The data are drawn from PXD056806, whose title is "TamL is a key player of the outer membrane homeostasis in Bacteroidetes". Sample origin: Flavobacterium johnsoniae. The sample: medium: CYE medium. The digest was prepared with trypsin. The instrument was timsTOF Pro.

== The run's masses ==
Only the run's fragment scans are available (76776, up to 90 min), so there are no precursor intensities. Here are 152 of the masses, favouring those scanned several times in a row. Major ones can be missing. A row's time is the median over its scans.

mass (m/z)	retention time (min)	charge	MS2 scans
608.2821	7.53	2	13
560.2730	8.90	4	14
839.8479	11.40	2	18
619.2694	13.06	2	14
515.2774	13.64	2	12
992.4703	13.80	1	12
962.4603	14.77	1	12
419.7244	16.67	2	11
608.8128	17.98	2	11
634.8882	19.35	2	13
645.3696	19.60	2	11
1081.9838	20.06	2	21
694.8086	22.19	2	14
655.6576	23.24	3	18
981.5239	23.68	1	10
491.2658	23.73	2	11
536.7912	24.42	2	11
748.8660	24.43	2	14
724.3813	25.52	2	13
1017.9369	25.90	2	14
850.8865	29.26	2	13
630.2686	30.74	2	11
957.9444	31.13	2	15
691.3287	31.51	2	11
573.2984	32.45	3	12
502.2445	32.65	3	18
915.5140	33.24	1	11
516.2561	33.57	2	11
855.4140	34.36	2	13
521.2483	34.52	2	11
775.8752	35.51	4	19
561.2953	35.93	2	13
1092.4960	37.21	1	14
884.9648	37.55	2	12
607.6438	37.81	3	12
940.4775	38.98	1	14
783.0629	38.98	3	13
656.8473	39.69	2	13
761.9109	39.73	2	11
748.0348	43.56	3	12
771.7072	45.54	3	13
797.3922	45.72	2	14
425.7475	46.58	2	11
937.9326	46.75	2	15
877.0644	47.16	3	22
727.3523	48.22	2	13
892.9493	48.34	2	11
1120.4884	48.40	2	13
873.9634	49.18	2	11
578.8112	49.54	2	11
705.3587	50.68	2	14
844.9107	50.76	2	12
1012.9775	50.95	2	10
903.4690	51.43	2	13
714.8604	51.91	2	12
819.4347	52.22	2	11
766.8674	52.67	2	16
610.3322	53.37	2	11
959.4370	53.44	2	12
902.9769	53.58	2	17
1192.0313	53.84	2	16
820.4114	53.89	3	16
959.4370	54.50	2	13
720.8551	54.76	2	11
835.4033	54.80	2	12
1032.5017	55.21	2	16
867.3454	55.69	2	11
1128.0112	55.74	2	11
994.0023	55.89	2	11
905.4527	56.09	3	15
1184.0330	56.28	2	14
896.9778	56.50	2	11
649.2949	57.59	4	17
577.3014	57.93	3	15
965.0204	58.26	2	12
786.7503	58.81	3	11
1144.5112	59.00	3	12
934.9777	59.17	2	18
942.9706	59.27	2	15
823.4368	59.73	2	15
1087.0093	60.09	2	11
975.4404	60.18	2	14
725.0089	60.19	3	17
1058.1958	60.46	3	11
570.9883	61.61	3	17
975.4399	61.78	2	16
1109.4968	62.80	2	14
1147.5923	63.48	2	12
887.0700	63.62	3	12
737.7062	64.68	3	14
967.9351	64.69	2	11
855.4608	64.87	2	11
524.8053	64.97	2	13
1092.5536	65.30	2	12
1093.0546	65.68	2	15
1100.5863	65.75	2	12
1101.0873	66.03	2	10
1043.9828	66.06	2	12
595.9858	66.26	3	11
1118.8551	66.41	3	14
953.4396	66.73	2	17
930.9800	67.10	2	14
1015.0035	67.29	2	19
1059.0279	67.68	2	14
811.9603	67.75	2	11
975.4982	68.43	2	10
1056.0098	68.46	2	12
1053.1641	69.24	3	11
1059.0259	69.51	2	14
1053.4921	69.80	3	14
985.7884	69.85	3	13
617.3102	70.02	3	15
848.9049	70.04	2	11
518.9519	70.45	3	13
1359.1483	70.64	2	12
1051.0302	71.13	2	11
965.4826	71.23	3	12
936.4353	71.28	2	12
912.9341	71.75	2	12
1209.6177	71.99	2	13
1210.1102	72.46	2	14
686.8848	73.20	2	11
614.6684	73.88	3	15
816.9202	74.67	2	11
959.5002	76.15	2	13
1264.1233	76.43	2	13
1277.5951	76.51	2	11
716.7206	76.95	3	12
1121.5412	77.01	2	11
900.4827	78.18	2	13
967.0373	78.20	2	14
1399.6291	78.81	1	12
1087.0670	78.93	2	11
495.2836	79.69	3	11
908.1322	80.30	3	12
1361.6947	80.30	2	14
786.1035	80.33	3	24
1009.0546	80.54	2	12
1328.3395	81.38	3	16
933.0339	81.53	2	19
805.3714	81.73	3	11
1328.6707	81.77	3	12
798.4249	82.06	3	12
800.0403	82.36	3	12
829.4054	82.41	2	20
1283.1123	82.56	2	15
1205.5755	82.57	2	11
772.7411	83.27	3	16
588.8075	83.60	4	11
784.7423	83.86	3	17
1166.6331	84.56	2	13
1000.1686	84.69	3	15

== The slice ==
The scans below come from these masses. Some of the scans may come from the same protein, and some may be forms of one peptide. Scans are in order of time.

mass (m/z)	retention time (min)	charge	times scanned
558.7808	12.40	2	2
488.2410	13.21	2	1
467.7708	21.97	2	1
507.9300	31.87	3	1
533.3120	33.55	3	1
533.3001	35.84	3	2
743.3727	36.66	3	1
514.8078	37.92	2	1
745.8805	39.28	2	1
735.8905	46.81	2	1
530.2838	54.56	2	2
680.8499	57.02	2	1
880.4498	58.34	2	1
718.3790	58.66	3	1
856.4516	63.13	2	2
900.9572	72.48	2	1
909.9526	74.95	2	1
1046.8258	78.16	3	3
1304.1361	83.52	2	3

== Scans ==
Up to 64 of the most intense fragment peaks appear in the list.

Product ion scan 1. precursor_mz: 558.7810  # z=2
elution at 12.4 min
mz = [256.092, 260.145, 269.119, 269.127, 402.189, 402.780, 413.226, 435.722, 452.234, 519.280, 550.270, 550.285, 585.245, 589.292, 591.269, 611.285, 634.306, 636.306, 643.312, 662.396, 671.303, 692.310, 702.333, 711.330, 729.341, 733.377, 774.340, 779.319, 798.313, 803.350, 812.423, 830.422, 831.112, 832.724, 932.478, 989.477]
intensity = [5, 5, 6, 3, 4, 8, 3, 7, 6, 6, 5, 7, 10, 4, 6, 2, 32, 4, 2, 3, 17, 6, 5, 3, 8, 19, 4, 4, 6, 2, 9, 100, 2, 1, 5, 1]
Best match: AGSAPVN[Deamidated]GDTVK [high]
Source protein: 23S rRNA (Guanosine2251-2'-O)-methyltransferase (SAMN05444388_103396, A0A1M5LAI9)
Ion assignments: 830.422: y8, 634.306: y6, 733.377: y7, 812.423: y8-H2O, 519.280: y5, 550.270: prec-NH3^2+, 269.127: b4-H2O

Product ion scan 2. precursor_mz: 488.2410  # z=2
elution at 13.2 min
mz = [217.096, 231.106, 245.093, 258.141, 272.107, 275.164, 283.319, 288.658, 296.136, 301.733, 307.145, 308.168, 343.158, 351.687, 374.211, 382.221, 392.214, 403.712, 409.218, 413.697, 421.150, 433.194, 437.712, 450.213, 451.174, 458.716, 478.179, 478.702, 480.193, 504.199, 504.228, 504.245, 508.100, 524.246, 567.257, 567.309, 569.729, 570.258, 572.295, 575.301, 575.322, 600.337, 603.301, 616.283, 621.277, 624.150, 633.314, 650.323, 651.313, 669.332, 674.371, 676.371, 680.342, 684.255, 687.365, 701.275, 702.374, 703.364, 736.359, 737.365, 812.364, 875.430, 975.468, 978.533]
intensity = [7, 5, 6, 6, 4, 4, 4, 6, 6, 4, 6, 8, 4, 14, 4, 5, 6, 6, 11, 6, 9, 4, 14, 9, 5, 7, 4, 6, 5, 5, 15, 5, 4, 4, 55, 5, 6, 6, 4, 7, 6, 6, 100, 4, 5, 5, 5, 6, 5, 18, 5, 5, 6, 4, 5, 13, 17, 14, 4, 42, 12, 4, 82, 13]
Best match: THGLPYC[Carbamidomethyl]K [very high]
Source protein: Glycosyltransferase involved in cell wall bisynthesis (SAMN05444388_105266, A0A1M5P7M4)
Ion assignments: 975.468: prec, 567.257: y4, 737.365: y6, 669.332: b6, 437.712: y7^2+, 409.218: b4, 421.150: internal PYC[Carbamidomethyl], 680.342: y5, 296.136: b3, 307.145: y2, 651.313: b6-H2O

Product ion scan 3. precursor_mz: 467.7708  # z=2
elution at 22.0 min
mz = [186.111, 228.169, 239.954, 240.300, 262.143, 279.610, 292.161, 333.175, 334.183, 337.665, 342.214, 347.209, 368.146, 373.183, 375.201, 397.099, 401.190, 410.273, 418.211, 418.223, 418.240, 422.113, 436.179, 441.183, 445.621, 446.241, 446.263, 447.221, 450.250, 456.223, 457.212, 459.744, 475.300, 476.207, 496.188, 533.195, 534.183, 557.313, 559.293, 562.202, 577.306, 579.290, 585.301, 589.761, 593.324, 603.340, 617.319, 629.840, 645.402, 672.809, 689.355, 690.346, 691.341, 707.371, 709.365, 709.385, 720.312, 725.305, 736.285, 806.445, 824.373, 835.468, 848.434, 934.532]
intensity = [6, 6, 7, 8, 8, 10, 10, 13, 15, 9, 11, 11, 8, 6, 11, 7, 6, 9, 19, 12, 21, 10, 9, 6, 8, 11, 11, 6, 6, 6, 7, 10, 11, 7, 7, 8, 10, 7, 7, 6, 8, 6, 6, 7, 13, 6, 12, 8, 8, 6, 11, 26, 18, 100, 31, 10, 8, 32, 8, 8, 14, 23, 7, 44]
Best match: VKNFLADK [very high]
Source protein: Glycosyltransferase involved in cell wall bisynthesis (SAMN05444388_105266, A0A1M5P7M4)
Ion assignments: 707.371: y6, 934.532: prec, 690.346: y6-NH3, 835.468: y7, 418.240: y7^2+, 593.324: y5, 333.175: y3, 689.355: y6-H2O, 446.241: internal NFLA, 375.201: internal NFL, 446.263: y4, 342.214: b3, 262.143: y2, 447.221: internal FLAD, 228.169: b2

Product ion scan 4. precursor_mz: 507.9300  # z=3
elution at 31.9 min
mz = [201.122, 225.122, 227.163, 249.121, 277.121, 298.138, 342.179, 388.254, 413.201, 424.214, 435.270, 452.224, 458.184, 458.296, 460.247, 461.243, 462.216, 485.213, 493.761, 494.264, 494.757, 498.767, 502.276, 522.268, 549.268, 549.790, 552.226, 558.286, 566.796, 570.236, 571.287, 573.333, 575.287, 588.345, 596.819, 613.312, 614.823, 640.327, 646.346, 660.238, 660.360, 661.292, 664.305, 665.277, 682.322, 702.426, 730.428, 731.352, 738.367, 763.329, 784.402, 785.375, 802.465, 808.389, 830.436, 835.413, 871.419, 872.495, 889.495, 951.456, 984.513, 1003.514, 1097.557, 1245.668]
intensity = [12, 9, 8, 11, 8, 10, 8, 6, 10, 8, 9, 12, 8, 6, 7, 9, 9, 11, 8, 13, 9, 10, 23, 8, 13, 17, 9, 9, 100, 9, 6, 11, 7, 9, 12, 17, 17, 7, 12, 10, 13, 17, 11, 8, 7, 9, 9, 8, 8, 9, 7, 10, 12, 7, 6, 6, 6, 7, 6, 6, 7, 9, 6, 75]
Best match: EFIENSTLKESPK [very high]
Source protein: Ferritin, Dps family protein (Fjoh_2320, A5FHH9)
Ion assignments: 566.796: y10^2+, 1245.668: y11, 502.276: y9^2+, 614.823: y11-NH3^2+, 802.465: y7, 249.121: a2, 558.286: y10-NH3^2+, 588.345: y5, 277.121: b2, 493.761: y9-NH3^2+, 460.247: y4, 889.495: y8

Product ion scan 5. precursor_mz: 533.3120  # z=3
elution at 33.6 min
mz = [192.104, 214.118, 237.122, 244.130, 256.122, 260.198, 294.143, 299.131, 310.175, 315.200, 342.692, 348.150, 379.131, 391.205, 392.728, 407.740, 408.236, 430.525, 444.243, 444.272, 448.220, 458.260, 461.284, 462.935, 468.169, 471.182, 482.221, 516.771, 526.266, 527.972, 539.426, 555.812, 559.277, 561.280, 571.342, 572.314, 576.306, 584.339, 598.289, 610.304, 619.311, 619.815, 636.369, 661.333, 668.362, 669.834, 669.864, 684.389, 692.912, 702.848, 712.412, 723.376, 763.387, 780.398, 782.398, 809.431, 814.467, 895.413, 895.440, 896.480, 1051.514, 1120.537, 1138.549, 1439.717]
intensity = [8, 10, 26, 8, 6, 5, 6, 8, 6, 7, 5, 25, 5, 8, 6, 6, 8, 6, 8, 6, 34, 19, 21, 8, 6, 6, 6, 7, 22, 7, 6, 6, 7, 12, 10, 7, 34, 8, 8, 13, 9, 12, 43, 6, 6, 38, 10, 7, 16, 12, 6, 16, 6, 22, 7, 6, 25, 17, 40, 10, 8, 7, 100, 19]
Best match: VNIKVETPEKAEIK [high]
Source protein: Iron-sulfur cluster carrier protein (SAMN05444388_101619, A0A1M5GYD4)
Ion assignments: 636.369: y11^2+, 814.467: y7, 458.260: y8^2+, 692.912: y12^2+, 571.342: y5-NH3, 669.864: b12^2+, 214.118: b2, 572.314: y10^2+, 684.389: y12-NH3^2+, 392.728: b7^2+, 310.175: b3-NH3, 407.740: y7^2+, 260.198: y2

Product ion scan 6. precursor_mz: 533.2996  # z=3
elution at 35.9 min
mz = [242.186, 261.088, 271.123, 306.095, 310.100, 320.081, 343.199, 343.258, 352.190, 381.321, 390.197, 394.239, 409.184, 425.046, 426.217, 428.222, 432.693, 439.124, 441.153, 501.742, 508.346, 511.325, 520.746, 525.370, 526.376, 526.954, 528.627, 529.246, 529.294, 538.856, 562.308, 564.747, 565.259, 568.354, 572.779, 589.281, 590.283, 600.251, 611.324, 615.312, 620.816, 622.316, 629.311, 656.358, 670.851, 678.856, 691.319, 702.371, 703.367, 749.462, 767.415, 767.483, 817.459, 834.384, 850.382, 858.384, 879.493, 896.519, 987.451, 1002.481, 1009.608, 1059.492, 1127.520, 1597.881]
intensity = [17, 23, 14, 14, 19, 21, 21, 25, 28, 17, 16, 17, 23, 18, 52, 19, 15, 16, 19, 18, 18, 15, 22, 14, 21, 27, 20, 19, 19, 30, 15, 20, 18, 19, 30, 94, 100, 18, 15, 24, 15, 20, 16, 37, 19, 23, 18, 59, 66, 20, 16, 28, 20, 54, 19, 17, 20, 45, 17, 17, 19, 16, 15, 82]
Best match: KLVLAANGEIYNHR [very high]
Source protein: asparagine synthase (glutamine-hydrolyzing) (SAMN05444388_10610, A0A1M5PQH6)
Ion assignments: 589.281: y4, 1597.881: prec, 702.371: y5, 426.217: y3, 896.519: b9, 572.779: y10^2+, 767.483: b8, 678.856: y12^2+, 879.493: b9-NH3, 749.462: b8-H2O, 1009.608: b10, 501.742: y8^2+, 508.346: b5-NH3, 242.186: b2, 1002.481: y8, 629.311: y11^2+, 620.816: y11-NH3^2+, 1127.520: y10-NH3, 525.370: b5

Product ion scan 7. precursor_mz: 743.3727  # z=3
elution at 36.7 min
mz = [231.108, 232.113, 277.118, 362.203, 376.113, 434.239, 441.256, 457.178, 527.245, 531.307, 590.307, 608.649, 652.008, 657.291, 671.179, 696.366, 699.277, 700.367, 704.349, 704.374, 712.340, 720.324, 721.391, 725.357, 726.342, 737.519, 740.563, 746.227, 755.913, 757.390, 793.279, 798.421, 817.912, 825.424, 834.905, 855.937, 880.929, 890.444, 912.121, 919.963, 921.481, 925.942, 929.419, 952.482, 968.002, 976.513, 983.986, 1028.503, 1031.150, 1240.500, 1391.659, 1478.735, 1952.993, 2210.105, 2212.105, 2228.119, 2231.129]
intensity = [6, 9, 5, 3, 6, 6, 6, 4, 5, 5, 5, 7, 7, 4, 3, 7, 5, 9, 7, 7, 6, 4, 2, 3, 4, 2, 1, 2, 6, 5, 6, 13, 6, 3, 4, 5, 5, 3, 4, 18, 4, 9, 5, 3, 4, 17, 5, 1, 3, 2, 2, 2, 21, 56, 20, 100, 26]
Best match: EFIENSTLKESPKEYASQK [high]
Source protein: Ferritin, Dps family protein (Fjoh_2320, A5FHH9)
Ion assignments: 2228.119: prec, 919.963: y16^2+, 976.513: y17^2+, 798.421: y14^2+, 700.367: y18^3+, 704.374: y12^2+, 277.118: b2, 720.324: b6, 968.002: y17-NH3^2+, 725.357: y6, 362.203: y3

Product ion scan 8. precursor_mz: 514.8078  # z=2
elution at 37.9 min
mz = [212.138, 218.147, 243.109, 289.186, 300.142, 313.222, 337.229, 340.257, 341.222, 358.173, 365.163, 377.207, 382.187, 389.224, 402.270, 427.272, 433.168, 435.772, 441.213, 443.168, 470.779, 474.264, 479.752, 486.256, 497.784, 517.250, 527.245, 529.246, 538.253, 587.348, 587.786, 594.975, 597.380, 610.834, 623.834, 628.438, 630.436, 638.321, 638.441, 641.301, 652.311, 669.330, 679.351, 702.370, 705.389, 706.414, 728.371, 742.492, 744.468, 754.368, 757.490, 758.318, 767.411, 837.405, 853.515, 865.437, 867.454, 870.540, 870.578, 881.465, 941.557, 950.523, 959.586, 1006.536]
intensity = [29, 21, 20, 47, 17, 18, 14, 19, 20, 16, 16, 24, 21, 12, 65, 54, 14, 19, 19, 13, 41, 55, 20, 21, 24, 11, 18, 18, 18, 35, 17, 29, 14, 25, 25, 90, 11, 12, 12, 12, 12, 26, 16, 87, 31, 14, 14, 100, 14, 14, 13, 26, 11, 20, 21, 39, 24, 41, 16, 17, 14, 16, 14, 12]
Best match: ASQNLILAAK [very high]
Source protein: MoxR-like ATPase (SAMN05444388_11336, A0A1M5U7V8)
Ion assignments: 628.438: y6, 402.270: y4, 289.186: y3, 870.540: y8, 470.779: y9-NH3^2+, 218.147: y2, 853.515: y8-NH3, 340.257: internal LIL, 435.772: y8^2+

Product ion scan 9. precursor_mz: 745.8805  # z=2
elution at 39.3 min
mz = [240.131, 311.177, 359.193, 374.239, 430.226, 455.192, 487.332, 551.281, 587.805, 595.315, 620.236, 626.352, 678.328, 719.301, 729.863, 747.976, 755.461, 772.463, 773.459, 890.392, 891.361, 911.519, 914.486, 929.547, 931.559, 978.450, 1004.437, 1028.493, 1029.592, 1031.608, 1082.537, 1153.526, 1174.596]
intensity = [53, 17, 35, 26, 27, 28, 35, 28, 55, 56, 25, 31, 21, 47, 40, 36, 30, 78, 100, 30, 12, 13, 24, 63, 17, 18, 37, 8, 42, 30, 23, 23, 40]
Best match: TAEC[Carbamidomethyl]TGVN[Deamidated]GIIVQK [high]
Source protein: 23S rRNA (Guanosine2251-2'-O)-methyltransferase (SAMN05444388_103396, A0A1M5LAI9)
Ion assignments: 772.463: y7, 595.315: y11^2+, 719.301: b7, 1029.592: y10, 1004.437: b10, 487.332: y4, 374.239: y3, 620.236: b6, 911.519: y9-NH3, 891.361: b9

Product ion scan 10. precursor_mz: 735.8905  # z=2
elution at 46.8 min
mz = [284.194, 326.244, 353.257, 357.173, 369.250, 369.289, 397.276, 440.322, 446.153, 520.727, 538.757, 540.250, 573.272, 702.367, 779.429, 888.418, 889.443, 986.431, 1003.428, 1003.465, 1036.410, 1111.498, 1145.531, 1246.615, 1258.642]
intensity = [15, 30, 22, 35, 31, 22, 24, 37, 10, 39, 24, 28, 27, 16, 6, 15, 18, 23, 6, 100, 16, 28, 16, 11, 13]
Best match: LVLAAN[Deamidated]GEIYNHR [very high]
Source protein: asparagine synthase (glutamine-hydrolyzing) (SAMN05444388_10610, A0A1M5PQH6)
Ion assignments: 1003.465: y8, 326.244: b3, 573.272: y10^2+, 397.276: b4, 986.431: y8-NH3, 1145.531: y10, 702.367: y5, 888.418: y7, 1258.642: y11

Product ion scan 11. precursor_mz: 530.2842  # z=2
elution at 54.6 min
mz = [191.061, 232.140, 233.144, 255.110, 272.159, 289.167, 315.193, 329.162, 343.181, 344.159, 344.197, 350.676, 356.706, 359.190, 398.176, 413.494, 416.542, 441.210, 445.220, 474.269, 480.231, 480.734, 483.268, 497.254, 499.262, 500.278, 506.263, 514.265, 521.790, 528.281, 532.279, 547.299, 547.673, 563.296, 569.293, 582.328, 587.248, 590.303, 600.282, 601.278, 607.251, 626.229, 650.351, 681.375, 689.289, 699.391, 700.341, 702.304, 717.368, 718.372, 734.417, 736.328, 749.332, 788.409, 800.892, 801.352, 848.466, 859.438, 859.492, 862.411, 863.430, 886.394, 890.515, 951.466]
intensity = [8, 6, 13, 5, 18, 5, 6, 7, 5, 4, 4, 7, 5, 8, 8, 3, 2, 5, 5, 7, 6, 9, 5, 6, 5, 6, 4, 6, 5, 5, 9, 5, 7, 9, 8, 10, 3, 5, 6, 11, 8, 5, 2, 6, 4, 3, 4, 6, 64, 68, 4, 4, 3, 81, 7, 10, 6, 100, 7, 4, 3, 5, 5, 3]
Best match: SLAAWGIEGR [very high]
Source protein: asparagine synthase (glutamine-hydrolyzing) (SAMN05444388_10610, A0A1M5PQH6)
Ion assignments: 859.438: y8, 788.409: y7, 717.368: y6, 272.159: b3, 359.190: y6^2+, 329.162: internal AAW, 350.676: y6-NH3^2+, 474.269: y4, 514.265: y5-NH3, 232.140: y2, 681.375: b7-H2O, 344.159: y3-NH3, 700.341: y6-NH3, 699.391: b7

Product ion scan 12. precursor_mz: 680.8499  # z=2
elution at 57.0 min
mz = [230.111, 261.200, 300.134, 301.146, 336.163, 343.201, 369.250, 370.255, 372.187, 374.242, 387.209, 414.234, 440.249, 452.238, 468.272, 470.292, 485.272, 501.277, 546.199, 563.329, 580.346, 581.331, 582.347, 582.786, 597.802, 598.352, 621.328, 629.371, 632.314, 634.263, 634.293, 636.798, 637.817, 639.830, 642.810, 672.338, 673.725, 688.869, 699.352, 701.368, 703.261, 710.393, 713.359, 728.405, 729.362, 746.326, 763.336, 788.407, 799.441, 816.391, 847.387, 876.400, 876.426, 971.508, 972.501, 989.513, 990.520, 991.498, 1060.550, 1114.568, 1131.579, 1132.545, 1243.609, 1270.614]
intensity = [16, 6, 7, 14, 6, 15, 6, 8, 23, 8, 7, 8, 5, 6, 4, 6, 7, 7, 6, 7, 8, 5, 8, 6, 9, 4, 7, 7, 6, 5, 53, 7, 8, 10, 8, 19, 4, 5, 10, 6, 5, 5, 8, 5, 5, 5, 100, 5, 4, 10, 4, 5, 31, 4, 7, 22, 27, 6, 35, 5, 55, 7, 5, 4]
Best match: TQAALLEAMQER [very high]
Source protein: MoxR-like ATPase (SAMN05444388_11336, A0A1M5U7V8)
Ion assignments: 763.336: y6, 1131.579: y10, 634.293: y5, 1060.550: y9, 876.426: y7, 372.187: b4, 989.513: y8, 672.338: prec-NH3^2+, 230.111: b2, 301.146: b3, 580.346: b6-H2O, 485.272: b5, 621.328: y11-H2O^2+, 972.501: y8-NH3, 369.250: internal AALL, 746.326: y6-NH3, 581.331: b6-NH3, 1114.568: y10-NH3, 598.352: b6, 971.508: y8-H2O

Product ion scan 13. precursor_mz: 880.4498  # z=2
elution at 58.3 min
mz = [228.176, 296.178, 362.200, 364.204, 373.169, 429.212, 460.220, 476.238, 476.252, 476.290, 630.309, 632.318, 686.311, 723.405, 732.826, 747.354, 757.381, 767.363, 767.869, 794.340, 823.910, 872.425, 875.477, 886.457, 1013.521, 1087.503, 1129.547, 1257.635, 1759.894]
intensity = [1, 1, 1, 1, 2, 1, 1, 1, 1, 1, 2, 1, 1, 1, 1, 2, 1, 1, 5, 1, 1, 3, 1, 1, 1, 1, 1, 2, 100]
Best match: IIFEEDKYFVNNTK [high]
Source protein: Putative cysteine ligase BshC (bshC, A5F9Z4)
Ion assignments: 1759.894: prec, 1257.635: y10, 747.354: b6, 476.252: y4, 823.910: y13^2+, 362.200: y3, 632.318: b5, 767.363: y12^2+

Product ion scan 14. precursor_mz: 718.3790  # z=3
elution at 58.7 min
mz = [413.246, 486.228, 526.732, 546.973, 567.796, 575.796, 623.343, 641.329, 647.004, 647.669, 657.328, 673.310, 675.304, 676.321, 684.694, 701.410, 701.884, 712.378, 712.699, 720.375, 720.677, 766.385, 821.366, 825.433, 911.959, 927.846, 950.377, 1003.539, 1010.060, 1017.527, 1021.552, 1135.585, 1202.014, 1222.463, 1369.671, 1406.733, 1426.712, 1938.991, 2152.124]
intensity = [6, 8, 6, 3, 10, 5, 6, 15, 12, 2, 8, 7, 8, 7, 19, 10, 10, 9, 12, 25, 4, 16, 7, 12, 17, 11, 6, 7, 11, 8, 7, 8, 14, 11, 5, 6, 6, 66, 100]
Best match: TIGTMKEFIENSTLKESPK [high]
Source protein: Ferritin, Dps family protein (Fjoh_2320, A5FHH9)
Ion assignments: 1938.991: y17, 684.694: y18^3+, 911.959: b16^2+, 825.433: y14^2+, 712.699: prec-NH3^3+, 701.410: y6, 712.378: prec-H2O^3+, 1017.527: y18-H2O^2+, 1003.539: y9, 1021.552: b9, 676.321: b12^2+, 623.343: y11^2+, 575.796: b10^2+

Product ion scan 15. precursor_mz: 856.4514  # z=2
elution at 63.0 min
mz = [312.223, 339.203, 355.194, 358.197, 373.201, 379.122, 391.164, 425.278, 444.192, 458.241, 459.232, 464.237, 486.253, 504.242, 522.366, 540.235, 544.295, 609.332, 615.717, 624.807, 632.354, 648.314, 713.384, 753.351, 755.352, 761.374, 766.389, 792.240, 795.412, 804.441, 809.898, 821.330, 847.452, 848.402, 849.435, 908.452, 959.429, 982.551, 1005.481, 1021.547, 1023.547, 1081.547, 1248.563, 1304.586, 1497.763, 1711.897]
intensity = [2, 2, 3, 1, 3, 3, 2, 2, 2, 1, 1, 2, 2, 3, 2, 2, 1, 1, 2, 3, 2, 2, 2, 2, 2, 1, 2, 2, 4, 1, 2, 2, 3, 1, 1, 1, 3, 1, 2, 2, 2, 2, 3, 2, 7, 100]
Best match: TIGTMKEFIENSTLK [high]
Source protein: Ferritin, Dps family protein (Fjoh_2320, A5FHH9)
Ion assignments: 1711.897: prec, 1497.763: y13, 847.452: prec-H2O^2+, 373.201: b4, 355.194: b4-H2O, 504.242: b5, 1021.547: b9, 632.354: b6, 908.452: b8, 804.441: y7, 761.374: b7

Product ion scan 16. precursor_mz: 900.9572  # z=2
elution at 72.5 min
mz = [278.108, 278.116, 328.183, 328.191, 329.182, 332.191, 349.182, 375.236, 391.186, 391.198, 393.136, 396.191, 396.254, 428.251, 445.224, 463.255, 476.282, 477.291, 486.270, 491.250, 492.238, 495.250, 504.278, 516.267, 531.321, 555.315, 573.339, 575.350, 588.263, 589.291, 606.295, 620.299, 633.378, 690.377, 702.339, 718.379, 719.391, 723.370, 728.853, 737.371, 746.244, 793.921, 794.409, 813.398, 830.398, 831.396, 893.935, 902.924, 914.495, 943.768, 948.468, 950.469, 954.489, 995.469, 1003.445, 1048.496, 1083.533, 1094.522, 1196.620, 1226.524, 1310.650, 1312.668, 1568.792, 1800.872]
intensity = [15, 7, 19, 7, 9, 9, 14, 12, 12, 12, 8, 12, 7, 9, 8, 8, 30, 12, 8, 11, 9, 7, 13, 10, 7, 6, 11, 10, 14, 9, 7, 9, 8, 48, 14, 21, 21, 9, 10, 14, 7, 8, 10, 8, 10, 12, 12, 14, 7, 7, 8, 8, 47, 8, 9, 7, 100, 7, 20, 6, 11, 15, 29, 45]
Best match: DVIYNLETYDVTTVR [very high]
Source protein: asparagine synthase (glutamine-hydrolyzing) (SAMN05444388_10610, A0A1M5PQH6)
Ion assignments: 1083.533: y9, 690.377: y6, 954.489: y8, 476.282: y4, 1568.792: y13-H2O, 718.379: b6, 1196.620: y10, 328.183: b3, 588.263: b5-NH3, 737.371: y12^2+, 391.198: internal IYN, 375.236: y3, 491.250: b4, 1310.650: y11, 575.350: y5, 728.853: y12-NH3^2+, 830.398: b7-NH3, 948.468: b8, 463.255: a4, 278.116: internal YN

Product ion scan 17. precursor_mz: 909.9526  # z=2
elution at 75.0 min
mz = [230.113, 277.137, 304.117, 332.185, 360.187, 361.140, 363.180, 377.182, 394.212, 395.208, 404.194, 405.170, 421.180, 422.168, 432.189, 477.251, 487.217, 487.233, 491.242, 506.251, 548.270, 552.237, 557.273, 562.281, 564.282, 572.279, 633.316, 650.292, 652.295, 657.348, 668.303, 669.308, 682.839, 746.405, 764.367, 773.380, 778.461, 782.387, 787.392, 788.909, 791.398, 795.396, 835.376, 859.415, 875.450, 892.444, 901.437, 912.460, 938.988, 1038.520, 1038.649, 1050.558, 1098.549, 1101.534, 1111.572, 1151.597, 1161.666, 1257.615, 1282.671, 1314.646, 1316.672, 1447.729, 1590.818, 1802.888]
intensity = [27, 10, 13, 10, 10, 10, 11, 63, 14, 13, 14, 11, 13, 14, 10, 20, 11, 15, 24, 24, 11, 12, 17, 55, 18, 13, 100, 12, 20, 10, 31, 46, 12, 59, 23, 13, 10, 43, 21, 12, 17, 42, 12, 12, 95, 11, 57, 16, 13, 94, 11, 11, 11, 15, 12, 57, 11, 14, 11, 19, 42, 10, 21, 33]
Best match: TQFQYLYELAAQTDK [very high]
Source protein: Putative cysteine ligase BshC (bshC, A5F9Z4)
Ion assignments: 633.316: y6, 875.450: y8, 1038.520: y9, 377.182: b3, 746.405: y7, 1151.597: y10, 901.437: prec-NH3^2+, 562.281: y5, 795.396: y13^2+, 668.303: b5, 230.113: b2, 491.242: y4, 764.367: b6-NH3, 1314.646: y11, 487.233: b4-H2O, 404.194: internal QFQ, 1257.615: b10, 859.415: y14^2+, 650.292: b5-H2O, 363.180: y3

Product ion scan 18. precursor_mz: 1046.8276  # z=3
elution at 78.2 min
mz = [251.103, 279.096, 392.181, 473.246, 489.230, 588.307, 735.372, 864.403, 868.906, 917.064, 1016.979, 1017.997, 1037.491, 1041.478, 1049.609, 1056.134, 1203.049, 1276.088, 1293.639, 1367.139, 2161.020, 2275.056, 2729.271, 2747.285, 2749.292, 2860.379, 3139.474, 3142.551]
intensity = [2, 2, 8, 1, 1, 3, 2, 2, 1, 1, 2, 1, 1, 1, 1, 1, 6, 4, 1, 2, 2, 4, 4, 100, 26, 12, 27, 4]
Best match: DYIPVFENETNDAGSADFVTGLLQEHEK [high]
Source protein: Ferritin, Dps family protein (Fjoh_2320, A5FHH9)
Ion assignments: 2747.285: y25, 2860.379: y26, 392.181: b3, 2729.271: y25-H2O, 1276.088: y23^2+, 2275.056: y21, 588.307: b5, 2161.020: y20, 251.103: a2, 864.403: b7, 279.096: b2, 735.372: b6, 489.230: b4

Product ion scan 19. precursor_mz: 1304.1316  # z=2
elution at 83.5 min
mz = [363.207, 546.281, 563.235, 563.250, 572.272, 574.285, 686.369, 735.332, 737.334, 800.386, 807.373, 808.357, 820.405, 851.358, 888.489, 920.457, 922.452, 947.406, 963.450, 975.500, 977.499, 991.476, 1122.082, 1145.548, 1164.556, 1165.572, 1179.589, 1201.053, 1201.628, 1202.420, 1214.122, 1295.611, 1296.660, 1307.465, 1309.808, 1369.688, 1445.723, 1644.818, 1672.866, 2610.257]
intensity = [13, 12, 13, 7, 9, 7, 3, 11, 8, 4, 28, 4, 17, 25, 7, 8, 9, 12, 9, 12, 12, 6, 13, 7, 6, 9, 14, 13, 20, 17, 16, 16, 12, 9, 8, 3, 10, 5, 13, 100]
Best match: TDQNIYDLSLNEPLAIIMGSEDR [high]
Source protein: 23S rRNA (Guanosine2251-2'-O)-methyltransferase (SAMN05444388_103396, A0A1M5LAI9)
Ion assignments: 807.373: y7, 1201.628: y11, 1295.611: prec-NH3^2+, 563.235: y5, 735.332: b6, 963.450: b8, 572.272: b5, 920.457: y8, 1145.548: b10-H2O, 991.476: y9, 1644.818: y15

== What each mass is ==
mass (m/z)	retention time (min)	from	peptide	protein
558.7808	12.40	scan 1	AGSAPVN[Deamidated]GDTVK	23S rRNA (Guanosine2251-2'-O)-methyltransferase (A0A1M5LAI9)
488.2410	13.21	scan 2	THGLPYC[Carbamidomethyl]K	Glycosyltransferase involved in cell wall bisynthesis (A0A1M5P7M4)
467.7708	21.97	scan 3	VKNFLADK	Glycosyltransferase involved in cell wall bisynthesis (A0A1M5P7M4)
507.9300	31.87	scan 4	EFIENSTLKESPK	Ferritin, Dps family protein (A5FHH9)
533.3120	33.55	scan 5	VNIKVETPEKAEIK	Iron-sulfur cluster carrier protein (A0A1M5GYD4)
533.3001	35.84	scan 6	KLVLAANGEIYNHR	asparagine synthase (glutamine-hydrolyzing) (A0A1M5PQH6)
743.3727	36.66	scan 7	EFIENSTLKESPKEYASQK	Ferritin, Dps family protein (A5FHH9)
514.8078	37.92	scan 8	ASQNLILAAK	MoxR-like ATPase (A0A1M5U7V8)
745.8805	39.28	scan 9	TAEC[Carbamidomethyl]TGVN[Deamidated]GIIVQK	23S rRNA (Guanosine2251-2'-O)-methyltransferase (A0A1M5LAI9)
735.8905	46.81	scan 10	LVLAAN[Deamidated]GEIYNHR	asparagine synthase (glutamine-hydrolyzing) (A0A1M5PQH6)
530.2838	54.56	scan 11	SLAAWGIEGR	asparagine synthase (glutamine-hydrolyzing) (A0A1M5PQH6)
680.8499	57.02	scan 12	TQAALLEAMQER	MoxR-like ATPase (A0A1M5U7V8)
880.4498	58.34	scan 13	IIFEEDKYFVNNTK	bshC
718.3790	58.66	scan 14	TIGTMKEFIENSTLKESPK	Ferritin, Dps family protein (A5FHH9)
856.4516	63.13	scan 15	TIGTMKEFIENSTLK	Ferritin, Dps family protein (A5FHH9)
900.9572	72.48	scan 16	DVIYNLETYDVTTVR	asparagine synthase (glutamine-hydrolyzing) (A0A1M5PQH6)
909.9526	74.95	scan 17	TQFQYLYELAAQTDK	bshC
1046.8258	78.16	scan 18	DYIPVFENETNDAGSADFVTGLLQEHEK	Ferritin, Dps family protein (A5FHH9)
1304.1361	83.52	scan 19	TDQNIYDLSLNEPLAIIMGSEDR	23S rRNA (Guanosine2251-2'-O)-methyltransferase (A0A1M5LAI9)

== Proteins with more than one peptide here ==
- Scans 1, 9 and 19: 3 peptides of 23S rRNA (Guanosine2251-2'-O)-methyltransferase (SAMN05444388_103396, A0A1M5LAI9). These scans cover residues 129-154 and 192-214 of its 257 residues.
- Scans 2 and 3: 2 peptides of Glycosyltransferase involved in cell wall bisynthesis (SAMN05444388_105266, A0A1M5P7M4). These scans cover residues 65-72 and 110-117 of its 249 residues.
- Scans 4, 7, 14, 15 and 18: 5 peptides of Ferritin, Dps family protein (Fjoh_2320, A5FHH9). These scans cover residues 77-101 and 120-147 of its 157 residues.
- Scans 6, 10, 11 and 16: 4 peptides of asparagine synthase (glutamine-hydrolyzing) (SAMN05444388_10610, A0A1M5PQH6). These scans cover residues 69-82, 311-325 and 392-401 of its 558 residues.
- Scans 8 and 12: 2 peptides of MoxR-like ATPase (SAMN05444388_11336, A0A1M5U7V8). These scans cover residues 120-131 and 259-268 of its 317 residues.
- Scans 13 and 17: 2 peptides of Putative cysteine ligase BshC (bshC, A5F9Z4). These scans cover residues 288-301 and 425-439 of its 529 residues.